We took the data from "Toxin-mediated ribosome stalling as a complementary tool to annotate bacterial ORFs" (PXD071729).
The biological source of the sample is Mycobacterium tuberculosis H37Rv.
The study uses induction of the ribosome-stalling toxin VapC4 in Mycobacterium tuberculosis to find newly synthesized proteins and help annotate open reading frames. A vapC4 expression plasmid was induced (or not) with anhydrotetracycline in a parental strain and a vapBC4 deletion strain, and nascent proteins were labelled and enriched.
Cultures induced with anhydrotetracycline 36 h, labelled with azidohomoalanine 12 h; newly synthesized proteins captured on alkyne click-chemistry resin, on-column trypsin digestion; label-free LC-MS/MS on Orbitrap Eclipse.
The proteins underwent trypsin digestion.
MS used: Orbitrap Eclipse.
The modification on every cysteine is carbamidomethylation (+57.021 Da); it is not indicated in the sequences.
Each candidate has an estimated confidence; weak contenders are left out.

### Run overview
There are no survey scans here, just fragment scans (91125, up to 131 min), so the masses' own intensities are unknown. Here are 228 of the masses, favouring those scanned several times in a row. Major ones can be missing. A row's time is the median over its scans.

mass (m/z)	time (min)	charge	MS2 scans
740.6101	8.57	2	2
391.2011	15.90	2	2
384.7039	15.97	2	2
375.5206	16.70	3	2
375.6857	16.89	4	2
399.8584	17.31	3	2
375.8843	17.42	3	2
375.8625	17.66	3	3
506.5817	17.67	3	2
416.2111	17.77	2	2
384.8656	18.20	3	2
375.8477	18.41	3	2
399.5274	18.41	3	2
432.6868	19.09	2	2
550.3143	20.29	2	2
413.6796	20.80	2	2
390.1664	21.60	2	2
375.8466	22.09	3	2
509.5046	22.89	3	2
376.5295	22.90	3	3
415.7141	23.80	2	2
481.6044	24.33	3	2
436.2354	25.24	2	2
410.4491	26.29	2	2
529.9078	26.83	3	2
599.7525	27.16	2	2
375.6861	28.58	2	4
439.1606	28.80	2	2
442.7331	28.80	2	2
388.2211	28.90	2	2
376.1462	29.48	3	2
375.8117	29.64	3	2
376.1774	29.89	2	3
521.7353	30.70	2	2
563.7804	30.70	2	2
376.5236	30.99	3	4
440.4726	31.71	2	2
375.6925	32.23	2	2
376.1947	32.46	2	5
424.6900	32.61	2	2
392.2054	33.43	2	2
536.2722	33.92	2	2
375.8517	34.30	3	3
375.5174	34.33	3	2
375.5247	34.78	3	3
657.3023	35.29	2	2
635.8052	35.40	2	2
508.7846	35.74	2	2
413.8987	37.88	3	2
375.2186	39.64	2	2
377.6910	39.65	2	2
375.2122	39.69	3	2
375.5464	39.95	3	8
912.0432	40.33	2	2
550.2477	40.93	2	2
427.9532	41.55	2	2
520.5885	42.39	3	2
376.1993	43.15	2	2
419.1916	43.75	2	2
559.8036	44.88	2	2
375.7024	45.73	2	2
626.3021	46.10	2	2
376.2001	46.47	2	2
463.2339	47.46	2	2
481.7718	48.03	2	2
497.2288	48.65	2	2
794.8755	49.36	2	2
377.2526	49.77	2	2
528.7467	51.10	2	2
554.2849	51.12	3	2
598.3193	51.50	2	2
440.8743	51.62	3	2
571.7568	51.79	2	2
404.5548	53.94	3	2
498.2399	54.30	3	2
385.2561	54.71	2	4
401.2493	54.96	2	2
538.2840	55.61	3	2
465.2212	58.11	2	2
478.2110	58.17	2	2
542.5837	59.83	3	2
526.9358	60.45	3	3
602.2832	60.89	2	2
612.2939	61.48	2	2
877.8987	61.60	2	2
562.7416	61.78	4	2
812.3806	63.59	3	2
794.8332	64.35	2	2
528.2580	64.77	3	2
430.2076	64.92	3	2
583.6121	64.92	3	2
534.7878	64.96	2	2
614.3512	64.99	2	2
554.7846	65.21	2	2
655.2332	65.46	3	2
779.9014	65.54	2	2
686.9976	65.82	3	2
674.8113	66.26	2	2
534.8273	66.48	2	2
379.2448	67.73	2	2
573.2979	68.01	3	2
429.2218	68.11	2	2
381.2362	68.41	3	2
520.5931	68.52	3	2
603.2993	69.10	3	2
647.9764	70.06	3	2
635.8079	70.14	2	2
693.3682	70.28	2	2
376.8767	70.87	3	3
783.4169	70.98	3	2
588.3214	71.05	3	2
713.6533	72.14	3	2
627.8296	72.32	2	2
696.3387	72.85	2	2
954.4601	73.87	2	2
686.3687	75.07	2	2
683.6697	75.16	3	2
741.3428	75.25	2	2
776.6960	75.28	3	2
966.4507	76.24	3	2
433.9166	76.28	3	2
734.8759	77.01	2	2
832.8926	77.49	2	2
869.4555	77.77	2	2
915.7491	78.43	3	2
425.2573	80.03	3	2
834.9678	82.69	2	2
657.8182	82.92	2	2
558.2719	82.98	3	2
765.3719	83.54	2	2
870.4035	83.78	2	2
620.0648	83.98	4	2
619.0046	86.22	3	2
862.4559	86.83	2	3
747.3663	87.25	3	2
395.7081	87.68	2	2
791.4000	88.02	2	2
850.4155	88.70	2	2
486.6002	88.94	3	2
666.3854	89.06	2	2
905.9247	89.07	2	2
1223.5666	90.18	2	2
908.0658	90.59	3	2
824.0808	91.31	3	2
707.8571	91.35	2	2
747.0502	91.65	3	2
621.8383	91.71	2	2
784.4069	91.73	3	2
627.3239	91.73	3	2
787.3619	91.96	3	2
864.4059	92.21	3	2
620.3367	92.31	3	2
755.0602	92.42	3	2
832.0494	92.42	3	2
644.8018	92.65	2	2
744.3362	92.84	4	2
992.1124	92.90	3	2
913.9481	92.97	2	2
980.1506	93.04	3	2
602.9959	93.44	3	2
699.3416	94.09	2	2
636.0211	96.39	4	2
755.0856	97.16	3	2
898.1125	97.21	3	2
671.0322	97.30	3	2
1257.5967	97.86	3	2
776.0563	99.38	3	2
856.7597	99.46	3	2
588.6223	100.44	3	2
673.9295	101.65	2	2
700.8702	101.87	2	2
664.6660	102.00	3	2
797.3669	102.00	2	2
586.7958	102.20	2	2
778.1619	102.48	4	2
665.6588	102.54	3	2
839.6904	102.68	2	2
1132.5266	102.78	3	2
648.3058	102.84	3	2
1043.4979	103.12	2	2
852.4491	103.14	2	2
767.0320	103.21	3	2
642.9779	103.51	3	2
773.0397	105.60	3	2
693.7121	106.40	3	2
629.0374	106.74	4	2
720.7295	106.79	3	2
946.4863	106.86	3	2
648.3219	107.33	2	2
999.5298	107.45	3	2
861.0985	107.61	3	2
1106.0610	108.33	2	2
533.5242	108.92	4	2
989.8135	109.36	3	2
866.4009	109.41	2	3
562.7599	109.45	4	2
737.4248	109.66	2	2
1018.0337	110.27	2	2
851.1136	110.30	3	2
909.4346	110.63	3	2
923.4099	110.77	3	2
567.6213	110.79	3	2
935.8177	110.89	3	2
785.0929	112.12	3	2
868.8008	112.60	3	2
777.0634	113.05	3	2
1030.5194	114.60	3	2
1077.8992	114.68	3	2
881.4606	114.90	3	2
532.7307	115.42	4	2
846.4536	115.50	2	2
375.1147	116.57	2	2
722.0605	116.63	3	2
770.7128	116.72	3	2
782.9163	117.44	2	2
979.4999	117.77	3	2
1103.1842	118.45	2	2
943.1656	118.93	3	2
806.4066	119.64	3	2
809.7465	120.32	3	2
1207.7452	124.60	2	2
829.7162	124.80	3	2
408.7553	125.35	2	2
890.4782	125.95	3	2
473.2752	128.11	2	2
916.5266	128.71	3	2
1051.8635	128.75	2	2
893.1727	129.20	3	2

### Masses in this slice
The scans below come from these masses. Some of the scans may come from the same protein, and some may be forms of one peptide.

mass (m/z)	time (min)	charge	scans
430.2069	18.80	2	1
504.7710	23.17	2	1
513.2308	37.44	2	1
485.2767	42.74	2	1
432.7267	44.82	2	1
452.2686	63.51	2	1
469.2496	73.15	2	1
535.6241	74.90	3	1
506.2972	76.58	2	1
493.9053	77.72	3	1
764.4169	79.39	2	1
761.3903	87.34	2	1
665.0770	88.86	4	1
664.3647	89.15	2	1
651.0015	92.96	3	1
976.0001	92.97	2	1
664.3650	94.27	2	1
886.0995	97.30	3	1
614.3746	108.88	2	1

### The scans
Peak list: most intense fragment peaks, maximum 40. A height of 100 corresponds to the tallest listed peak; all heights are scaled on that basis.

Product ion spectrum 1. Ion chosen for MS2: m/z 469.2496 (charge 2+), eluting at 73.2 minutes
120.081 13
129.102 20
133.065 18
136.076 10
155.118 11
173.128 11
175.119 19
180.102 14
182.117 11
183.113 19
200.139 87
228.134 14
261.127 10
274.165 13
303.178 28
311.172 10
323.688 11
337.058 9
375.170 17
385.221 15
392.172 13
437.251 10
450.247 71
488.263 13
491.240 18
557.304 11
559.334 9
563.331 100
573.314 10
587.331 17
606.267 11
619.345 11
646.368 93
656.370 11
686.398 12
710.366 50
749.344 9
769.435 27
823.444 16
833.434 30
Candidates, best first: {"NLM[Oxidation]LFAGR": "99%"}
From: Ribose-phosphate pyrophosphokinase (prs, P9WKE3)
Ions assigned:
563.331  y5
646.368  y6-CH4SO
200.139  a2
450.247  y4
710.366  y6
303.178  y3
175.119  y1
375.170  b3
823.444  y7
228.134  b2
120.081  imm(F)
437.251  p-CH4SO++
261.127  internal-LM[Oxidation]
311.172  b3-CH4SO

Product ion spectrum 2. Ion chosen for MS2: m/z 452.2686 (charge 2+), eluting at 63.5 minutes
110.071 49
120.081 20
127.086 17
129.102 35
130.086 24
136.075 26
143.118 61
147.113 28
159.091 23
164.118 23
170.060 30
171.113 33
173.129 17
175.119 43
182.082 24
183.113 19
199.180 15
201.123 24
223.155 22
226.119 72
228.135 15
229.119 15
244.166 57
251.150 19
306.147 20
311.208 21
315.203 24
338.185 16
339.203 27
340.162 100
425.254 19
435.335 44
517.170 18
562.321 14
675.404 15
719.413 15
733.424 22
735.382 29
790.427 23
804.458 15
Candidates, best first: {"VASFALAPK": "99%"}
From: (3aS,4S,5R,7aS)-5-hydroxy-7a-methyl-1-oxo-octahydro-1H-indene-4-carboxyl-CoA dehydrogenase (ipdC, P71847)
Ions assigned:
143.118  a2
244.166  y2
129.102  y1-H2O
171.113  b2
147.113  y1
130.086  y1-NH3
315.203  y3
733.424  y7
306.147  internal-ASF
120.081  imm(F)
804.458  y8

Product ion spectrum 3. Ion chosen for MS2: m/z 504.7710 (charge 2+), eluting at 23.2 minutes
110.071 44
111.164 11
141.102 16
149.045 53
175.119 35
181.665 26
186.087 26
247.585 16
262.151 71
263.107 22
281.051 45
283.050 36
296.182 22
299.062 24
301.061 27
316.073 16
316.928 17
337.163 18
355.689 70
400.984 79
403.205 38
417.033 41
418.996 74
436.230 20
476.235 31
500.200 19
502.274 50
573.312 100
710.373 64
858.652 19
Candidates, best first: {"ANIHAVGGNR": "99%"}
From: Phenyloxazoline synthase MbtB (mbtB, P9WQ63)
Ions assigned:
573.312  y6
355.689  y7++
710.373  y7
502.274  y5
110.071  imm(H)
403.205  y4
175.119  y1
186.087  b2
436.230  b4

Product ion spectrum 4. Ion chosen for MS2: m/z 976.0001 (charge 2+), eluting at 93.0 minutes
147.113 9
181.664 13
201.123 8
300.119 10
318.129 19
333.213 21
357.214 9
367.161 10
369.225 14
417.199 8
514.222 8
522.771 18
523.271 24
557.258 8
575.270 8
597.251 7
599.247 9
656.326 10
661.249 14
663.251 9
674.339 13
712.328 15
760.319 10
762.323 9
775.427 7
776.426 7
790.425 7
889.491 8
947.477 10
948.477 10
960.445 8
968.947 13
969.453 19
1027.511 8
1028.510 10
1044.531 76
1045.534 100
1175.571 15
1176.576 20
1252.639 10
Candidates, best first: {"SLVANDVDTFVVQYPQR": "90%"}
From: Phenyloxazoline synthase MbtB (mbtB, P9WQ63)
Ions assigned:
674.339  y5-NH3
1252.639  y10
201.123  b2
889.491  y7
790.425  y6
Another precursor seems to contribute: TTDVTGVVTLPEGTEM[Oxidation]VMPGDNTNISVK, 3+, precursor 974.48. Ions: y1 147.113, b3 318.129, y3 333.213, b4 417.199, b6 575.270, y7 775.427, y9 947.477, y10 1044.531, y11 1175.571

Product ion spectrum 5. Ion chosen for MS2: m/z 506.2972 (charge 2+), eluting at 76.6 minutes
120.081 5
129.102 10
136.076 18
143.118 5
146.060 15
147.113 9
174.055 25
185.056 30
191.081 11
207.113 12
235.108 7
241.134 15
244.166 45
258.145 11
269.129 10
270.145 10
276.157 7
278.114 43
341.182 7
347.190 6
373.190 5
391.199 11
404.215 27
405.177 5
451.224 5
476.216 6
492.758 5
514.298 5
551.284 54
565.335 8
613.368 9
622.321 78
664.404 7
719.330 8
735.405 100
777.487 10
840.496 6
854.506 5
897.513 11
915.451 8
Candidates, best first: {"YALVIYAAK": "90%"}
From: DNA-directed RNA polymerase subunit omega (rpoZ, P9WGY5)
Ions assigned:
136.076  imm(Y)
207.113  a2
777.487  y7
129.102  y1-H2O
147.113  y1
565.335  y5
235.108  b2
664.404  y6
Another precursor seems to contribute: LGGGLVEIPR, 2+, precursor 505.80. Ions: y4 514.298, y5 613.368, y8 840.496, y9 897.513

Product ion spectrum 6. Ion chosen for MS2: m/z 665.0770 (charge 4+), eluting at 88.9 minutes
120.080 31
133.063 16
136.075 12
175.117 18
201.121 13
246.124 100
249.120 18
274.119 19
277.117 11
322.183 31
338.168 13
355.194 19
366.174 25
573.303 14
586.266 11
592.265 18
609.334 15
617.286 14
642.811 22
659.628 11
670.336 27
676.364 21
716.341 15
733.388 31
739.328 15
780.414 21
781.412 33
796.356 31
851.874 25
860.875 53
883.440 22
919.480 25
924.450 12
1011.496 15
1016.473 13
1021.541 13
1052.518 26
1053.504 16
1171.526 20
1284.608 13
Candidates, best first: {"DHLPEFENDDSAALAISVGPPPTHK": "60%"}
From: Alkyl hydroperoxide reductase E (ahpE, P9WIE3), if the peptide is right
Ions assigned:
120.080  imm(F)
733.388  y7
366.174  b3
592.265  b5
739.328  b6

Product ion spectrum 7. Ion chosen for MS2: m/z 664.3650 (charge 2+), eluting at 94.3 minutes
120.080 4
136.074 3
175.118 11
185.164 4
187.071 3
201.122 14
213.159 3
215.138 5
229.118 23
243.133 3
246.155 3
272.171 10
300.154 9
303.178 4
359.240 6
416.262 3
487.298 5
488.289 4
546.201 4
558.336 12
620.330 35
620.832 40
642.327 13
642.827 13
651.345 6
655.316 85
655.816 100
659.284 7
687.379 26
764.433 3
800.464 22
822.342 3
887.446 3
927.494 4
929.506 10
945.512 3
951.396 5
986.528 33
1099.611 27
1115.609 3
Candidates, best first: {"VELGEIEAALQR": "99%"}
From: Phenyloxazoline synthase MbtB (mbtB, P9WQ63)
Ions assigned:
986.528  y9
1099.611  y10
687.379  y6
229.118  b2
800.464  y7
201.122  a2
558.336  y5
175.118  y1
929.506  y8
300.154  internal-ELG
487.298  y4
303.178  y2
416.262  y3

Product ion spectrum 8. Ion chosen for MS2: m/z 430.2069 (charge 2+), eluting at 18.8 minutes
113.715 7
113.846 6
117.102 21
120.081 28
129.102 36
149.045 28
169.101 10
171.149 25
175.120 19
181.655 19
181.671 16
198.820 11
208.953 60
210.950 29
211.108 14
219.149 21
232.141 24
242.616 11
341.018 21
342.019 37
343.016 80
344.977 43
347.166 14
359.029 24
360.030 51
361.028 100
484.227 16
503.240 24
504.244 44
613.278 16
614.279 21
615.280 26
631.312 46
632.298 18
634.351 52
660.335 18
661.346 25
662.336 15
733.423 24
Candidates, best first: {"FVEHDGR": "90%"}
From: Phenyloxazoline synthase MbtB (mbtB, P9WQ63)
Ions assigned:
120.081  imm(F)
232.141  y2
219.149  a2
175.120  y1
484.227  y4
613.278  y5
347.166  y3
242.616  y4++

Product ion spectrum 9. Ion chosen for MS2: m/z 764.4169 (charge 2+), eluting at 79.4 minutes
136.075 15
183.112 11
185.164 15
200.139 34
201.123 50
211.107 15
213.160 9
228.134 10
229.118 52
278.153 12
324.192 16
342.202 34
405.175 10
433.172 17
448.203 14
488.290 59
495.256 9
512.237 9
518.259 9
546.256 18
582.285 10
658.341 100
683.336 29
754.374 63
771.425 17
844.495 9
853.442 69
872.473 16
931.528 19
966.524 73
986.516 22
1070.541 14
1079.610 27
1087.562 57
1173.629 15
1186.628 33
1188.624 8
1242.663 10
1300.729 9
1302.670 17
Candidates, best first: {"EVIVTNTLPIGEDK": "99%"}
From: Ribose-phosphate pyrophosphokinase (prs, P9WKE3)
Ions assigned:
658.341  y6
1087.562  y10
229.118  b2
201.123  a2
342.202  b3
1186.628  y11
986.516  y9
771.425  y7
872.473  y8
324.192  b3-H2O
185.164  internal-VI-CO
211.107  b2-H2O
448.203  y4
1070.541  y10-NH3
213.160  internal-VI
512.237  internal-PIGED
Another precursor seems to contribute: NIENQSSGVIPIMK, 2+, precursor 765.40. Ions: b2 228.134, y2 278.153, y4 488.290, y8 844.495, y9 931.528, y11 1173.629, y12 1302.670

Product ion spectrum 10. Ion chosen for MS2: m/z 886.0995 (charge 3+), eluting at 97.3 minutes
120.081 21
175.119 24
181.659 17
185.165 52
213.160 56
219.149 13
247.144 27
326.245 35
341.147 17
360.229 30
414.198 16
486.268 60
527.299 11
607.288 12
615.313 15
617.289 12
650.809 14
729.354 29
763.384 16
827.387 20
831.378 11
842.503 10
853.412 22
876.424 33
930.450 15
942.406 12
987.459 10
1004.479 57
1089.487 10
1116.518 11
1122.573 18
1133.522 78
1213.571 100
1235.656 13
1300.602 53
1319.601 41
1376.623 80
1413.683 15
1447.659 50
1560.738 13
Candidates, best first: {"IVTVDLHTDQIQGFFDGPVDHM[Oxidation]R": "90%"}
From: Ribose-phosphate pyrophosphokinase (prs, P9WKE3)
Ions assigned:
1213.571  y21-H2O++
213.160  b2
185.165  a2
175.119  y1
120.081  imm(F)
827.387  y7
1122.573  b10
763.384  y7-CH4SO
414.198  y7++
1235.656  b11
942.406  y8
1089.487  y9
Another precursor seems to contribute: VLLAGWEQFNEPVDR, 2+, precursor 886.95. Ions: b3 326.245, y4 486.268, y5 615.313, y6 729.354, y7 876.424, y8 1004.479, y9 1133.522, y10 1319.601, y11 1376.623, y12 1447.659, y13 1560.738

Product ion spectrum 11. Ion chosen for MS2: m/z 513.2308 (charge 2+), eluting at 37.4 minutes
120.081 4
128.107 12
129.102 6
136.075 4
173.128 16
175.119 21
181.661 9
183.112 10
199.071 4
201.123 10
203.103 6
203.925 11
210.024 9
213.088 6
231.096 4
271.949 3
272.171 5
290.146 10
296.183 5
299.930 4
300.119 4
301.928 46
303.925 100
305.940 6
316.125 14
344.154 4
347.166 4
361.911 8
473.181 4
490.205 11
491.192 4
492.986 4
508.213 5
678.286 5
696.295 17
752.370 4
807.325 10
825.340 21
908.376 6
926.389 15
Candidates, best first: {"VTESTW[Dioxidation]DR": "90%"}
From: Conserved protein (Rv2778c, I6Y1P2)
Ions assigned:
825.340  y6
175.119  y1
696.295  y5
173.128  a2
926.389  y7
490.205  y3-H2O
201.123  b2
183.112  b2-H2O
807.325  y6-H2O
290.146  y2
908.376  y7-H2O
508.213  y3
678.286  y5-H2O
491.192  y3-NH3

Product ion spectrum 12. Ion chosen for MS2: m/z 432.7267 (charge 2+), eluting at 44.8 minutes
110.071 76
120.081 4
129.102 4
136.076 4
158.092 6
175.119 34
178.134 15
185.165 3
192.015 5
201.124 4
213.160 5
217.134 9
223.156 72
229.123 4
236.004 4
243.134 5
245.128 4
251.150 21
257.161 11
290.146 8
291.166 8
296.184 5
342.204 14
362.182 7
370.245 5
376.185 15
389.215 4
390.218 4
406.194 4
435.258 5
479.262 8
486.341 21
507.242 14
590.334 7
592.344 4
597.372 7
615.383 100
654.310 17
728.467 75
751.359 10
Candidates, best first: {"IPFTDSGK": "90%"}
From: Phenyloxazoline synthase MbtB (mbtB, P9WQ63)
Ions assigned:
654.310  y6
376.185  y7++
507.242  y5
751.359  y7
291.166  y3
120.081  imm(F)
406.194  y4
129.102  y1-H2O
Another precursor seems to contribute: HIEVIVR, 2+, precursor 433.27. Ions: y1 175.119, b2 251.150, b4 479.262, y4 486.341, b5 592.344, y5 615.383, y6 728.467

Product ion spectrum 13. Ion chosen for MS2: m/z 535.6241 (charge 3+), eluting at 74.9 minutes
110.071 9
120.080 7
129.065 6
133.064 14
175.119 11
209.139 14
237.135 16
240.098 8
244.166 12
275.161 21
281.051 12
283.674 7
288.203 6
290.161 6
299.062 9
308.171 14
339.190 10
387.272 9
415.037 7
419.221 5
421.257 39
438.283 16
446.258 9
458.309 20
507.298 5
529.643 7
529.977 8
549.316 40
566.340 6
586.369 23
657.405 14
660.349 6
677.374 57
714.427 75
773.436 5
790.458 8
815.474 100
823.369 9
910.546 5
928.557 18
Candidates, best first: {"QQLADLVPAHM[Oxidation]IPR": "60%"}
From: Phenyloxazoline synthase MbtB (mbtB, P9WQ63), if the peptide is right
Ions assigned:
175.119  y1
110.071  imm(H)
240.098  b2-NH3
419.221  y7++
Another precursor seems to contribute: HVALQQLTGAQAVIR, 3+, precursor 535.65. Ions: b2 237.135, y2 288.203, b3 308.171, y3 387.272, b4 421.257, y4 458.309, b5 549.316, y5 586.369, y6 657.405, b6 677.374, y7 714.427, b7 790.458, y8 815.474, y9 928.557

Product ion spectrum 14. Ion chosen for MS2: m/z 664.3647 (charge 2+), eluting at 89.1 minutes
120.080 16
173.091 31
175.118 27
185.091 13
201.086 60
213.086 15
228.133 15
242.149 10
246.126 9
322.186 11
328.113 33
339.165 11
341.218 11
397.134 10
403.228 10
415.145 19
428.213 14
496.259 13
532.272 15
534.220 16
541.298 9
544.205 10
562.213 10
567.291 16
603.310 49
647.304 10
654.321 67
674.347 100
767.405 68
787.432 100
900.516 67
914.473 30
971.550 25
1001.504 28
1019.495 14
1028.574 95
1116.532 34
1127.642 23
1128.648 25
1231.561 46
Candidates, best first: {"AEVGALLAAEVER": "99%"}
From: Phenyloxazoline synthase MbtB (mbtB, P9WQ63)
Ions assigned:
674.347  y6
787.432  y7
1028.574  y10
900.516  y8
201.086  b2
603.310  y5
173.091  a2
175.118  y1
971.550  y9
1128.648  y11 isotope
1127.642  y11
228.133  internal-VGA
532.272  y4
428.213  b5
341.218  internal-VGAL
339.165  b4-H2O
403.228  y3
242.149  internal-GAL
541.298  b6

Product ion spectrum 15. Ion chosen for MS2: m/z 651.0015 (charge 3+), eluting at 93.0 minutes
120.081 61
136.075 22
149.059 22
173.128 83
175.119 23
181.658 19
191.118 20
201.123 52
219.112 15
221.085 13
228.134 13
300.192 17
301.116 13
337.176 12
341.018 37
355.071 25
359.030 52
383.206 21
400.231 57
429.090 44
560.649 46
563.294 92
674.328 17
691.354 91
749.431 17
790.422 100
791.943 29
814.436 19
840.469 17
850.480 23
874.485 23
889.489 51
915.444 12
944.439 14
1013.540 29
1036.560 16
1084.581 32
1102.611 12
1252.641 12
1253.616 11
Same neutral mass as scan 4, at another charge and at about the same time. Shared peaks include that scan's b2, y6, y7 and y10.
Candidates, best first: {"SLVANDVDTFVVQYPQR": "99%"}
From: Phenyloxazoline synthase MbtB (mbtB, P9WQ63)
Ions assigned:
790.422  y6
563.294  y4
691.354  y5
173.128  a2
120.081  imm(F)
400.231  y3
201.123  b2
889.489  y7
175.119  y1
136.075  imm(Y)
383.206  y3-NH3
300.192  b3
674.328  y5-NH3
1036.560  y8
228.134  internal-VQ
301.116  internal-AND
1252.641  y10
915.444  b9

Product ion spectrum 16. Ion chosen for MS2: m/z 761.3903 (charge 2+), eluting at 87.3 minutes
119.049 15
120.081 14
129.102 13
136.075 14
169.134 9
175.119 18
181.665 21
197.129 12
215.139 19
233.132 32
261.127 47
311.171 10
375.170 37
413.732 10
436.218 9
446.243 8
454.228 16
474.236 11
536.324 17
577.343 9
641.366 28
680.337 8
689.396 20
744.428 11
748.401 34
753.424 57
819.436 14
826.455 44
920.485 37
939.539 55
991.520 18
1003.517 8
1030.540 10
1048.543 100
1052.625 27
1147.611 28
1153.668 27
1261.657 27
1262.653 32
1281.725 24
Candidates, best first: {"M[Oxidation]LNVGATAPDFTLR": "99%"}
From: Alkyl hydroperoxide reductase E (ahpE, P9WIE3)
Ions assigned:
1048.543  y10
261.127  b2
375.170  b3
920.485  y8
748.401  y6
233.132  a2
1262.653  y12 isotope
1147.611  y11
1261.657  y12
215.139  internal-TL
175.119  y1
991.520  y9
536.324  y4
819.436  y7
120.081  imm(F)
197.129  b2-CH4SO
474.236  b4
1030.540  y10-H2O
311.171  b3-CH4SO
446.243  a4

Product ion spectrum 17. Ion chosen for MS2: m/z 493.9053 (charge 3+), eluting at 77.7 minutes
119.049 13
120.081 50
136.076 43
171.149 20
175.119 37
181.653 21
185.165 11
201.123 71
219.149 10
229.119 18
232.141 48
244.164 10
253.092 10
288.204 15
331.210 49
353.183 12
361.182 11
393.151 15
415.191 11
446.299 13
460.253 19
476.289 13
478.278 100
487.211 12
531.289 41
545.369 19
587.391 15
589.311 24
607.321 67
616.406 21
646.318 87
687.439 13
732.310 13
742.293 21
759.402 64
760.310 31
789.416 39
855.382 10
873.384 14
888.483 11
Candidates, best first: {"YWHDGTLEFVGR": "99%"}
From: Phenyloxazoline synthase MbtB (mbtB, P9WQ63)
Ions assigned:
478.278  y4
607.321  y5
120.081  imm(F)
331.210  y3
232.141  y2
136.076  imm(Y)
175.119  y1
760.310  b6
589.311  y5-H2O
742.293  b6-H2O
873.384  b7
732.310  a6
487.211  b3
855.382  b7-H2O
253.092  internal-HD
Another precursor seems to contribute: DLLDAVADR, 2+, precursor 494.26. Ions: b2 229.119, y3 361.182, y4 460.253, y5 531.289, y6 646.318, y7 759.402

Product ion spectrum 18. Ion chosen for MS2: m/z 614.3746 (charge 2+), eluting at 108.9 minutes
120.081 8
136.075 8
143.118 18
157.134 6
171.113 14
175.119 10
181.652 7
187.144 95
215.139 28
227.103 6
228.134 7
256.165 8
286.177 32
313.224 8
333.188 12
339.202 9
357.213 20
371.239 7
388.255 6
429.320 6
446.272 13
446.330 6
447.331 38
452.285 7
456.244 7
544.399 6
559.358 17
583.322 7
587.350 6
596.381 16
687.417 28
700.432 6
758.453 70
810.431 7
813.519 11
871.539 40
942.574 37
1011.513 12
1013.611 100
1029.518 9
Candidates, best first: {"TIAALAQLLTGR": "99%"}
From: Phenyloxazoline synthase MbtB (mbtB, P9WQ63)
Ions assigned:
1013.611  y10
187.144  a2
758.453  y7
871.539  y8
942.574  y9
286.177  b3
687.417  y6
215.139  b2
357.213  b4
559.358  y5
446.272  y4
333.188  y3
175.119  y1
339.202  b4-H2O
256.165  internal-IAA
452.285  b5-H2O

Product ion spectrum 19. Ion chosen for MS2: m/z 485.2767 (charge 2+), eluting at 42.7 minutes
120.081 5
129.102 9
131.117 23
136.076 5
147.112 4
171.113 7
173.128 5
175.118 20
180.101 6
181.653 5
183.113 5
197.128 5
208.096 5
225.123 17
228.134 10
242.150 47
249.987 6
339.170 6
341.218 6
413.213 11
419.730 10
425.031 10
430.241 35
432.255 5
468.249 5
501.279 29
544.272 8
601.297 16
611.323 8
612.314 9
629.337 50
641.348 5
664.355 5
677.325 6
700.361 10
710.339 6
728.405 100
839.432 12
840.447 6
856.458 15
Candidates, best first: {"LQVQAPSAR": "99%"}
From: Phenyloxazoline synthase MbtB (mbtB, P9WQ63)
Ions assigned:
728.405  y7
629.337  y6
242.150  b2
430.241  y4
501.279  y5
175.118  y1
225.123  b2-NH3
856.458  y8
839.432  y8-NH3
413.213  y4-NH3
419.730  y8-H2O++
228.134  internal-QV
612.314  y6-NH3
611.323  y6-H2O
341.218  b3

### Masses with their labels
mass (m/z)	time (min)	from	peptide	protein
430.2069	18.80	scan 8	FVEHDGR	mbtB
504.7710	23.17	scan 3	ANIHAVGGNR	mbtB
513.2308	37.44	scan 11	VTESTW[Dioxidation]DR	Conserved protein (I6Y1P2)
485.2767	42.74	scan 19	LQVQAPSAR	mbtB
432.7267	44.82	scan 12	IPFTDSGK	mbtB
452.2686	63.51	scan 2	VASFALAPK	ipdC
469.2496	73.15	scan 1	NLM[Oxidation]LFAGR	prs
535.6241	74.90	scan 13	QQLADLVPAHM[Oxidation]IPR (uncertain)	mbtB, if the peptide is right
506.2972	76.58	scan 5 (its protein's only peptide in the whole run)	YALVIYAAK	rpoZ (rests on one peptide)
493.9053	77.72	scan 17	YWHDGTLEFVGR	mbtB
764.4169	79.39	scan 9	EVIVTNTLPIGEDK	prs
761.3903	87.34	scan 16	M[Oxidation]LNVGATAPDFTLR	ahpE
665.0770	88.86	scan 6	DHLPEFENDDSAALAISVGPPPTHK (uncertain)	ahpE, if the peptide is right
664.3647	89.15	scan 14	AEVGALLAAEVER	mbtB
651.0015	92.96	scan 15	SLVANDVDTFVVQYPQR	mbtB
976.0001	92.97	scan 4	SLVANDVDTFVVQYPQR	mbtB
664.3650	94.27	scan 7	VELGEIEAALQR	mbtB
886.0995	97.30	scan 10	IVTVDLHTDQIQGFFDGPVDHM[Oxidation]R	prs
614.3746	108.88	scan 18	TIAALAQLLTGR	mbtB

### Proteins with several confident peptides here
- Scans 1, 9 and 10: 3 peptides of Ribose-phosphate pyrophosphokinase (prs, P9WKE3). These scans cover residues 11-18, 132-154 and 278-291 of its 326 residues.
- Scans 3, 4, 7, 8, 12, 14, 15, 17, 18 and 19: 9 peptides of Phenyloxazoline synthase MbtB (mbtB, P9WQ63). These scans cover residues 824-832, 915-921, 932-943, 955-966, 1024-1031, 1035-1047, 1123-1134, 1209-1225 and 1357-1366 of its 1414 residues. Scan 13 may belong here too.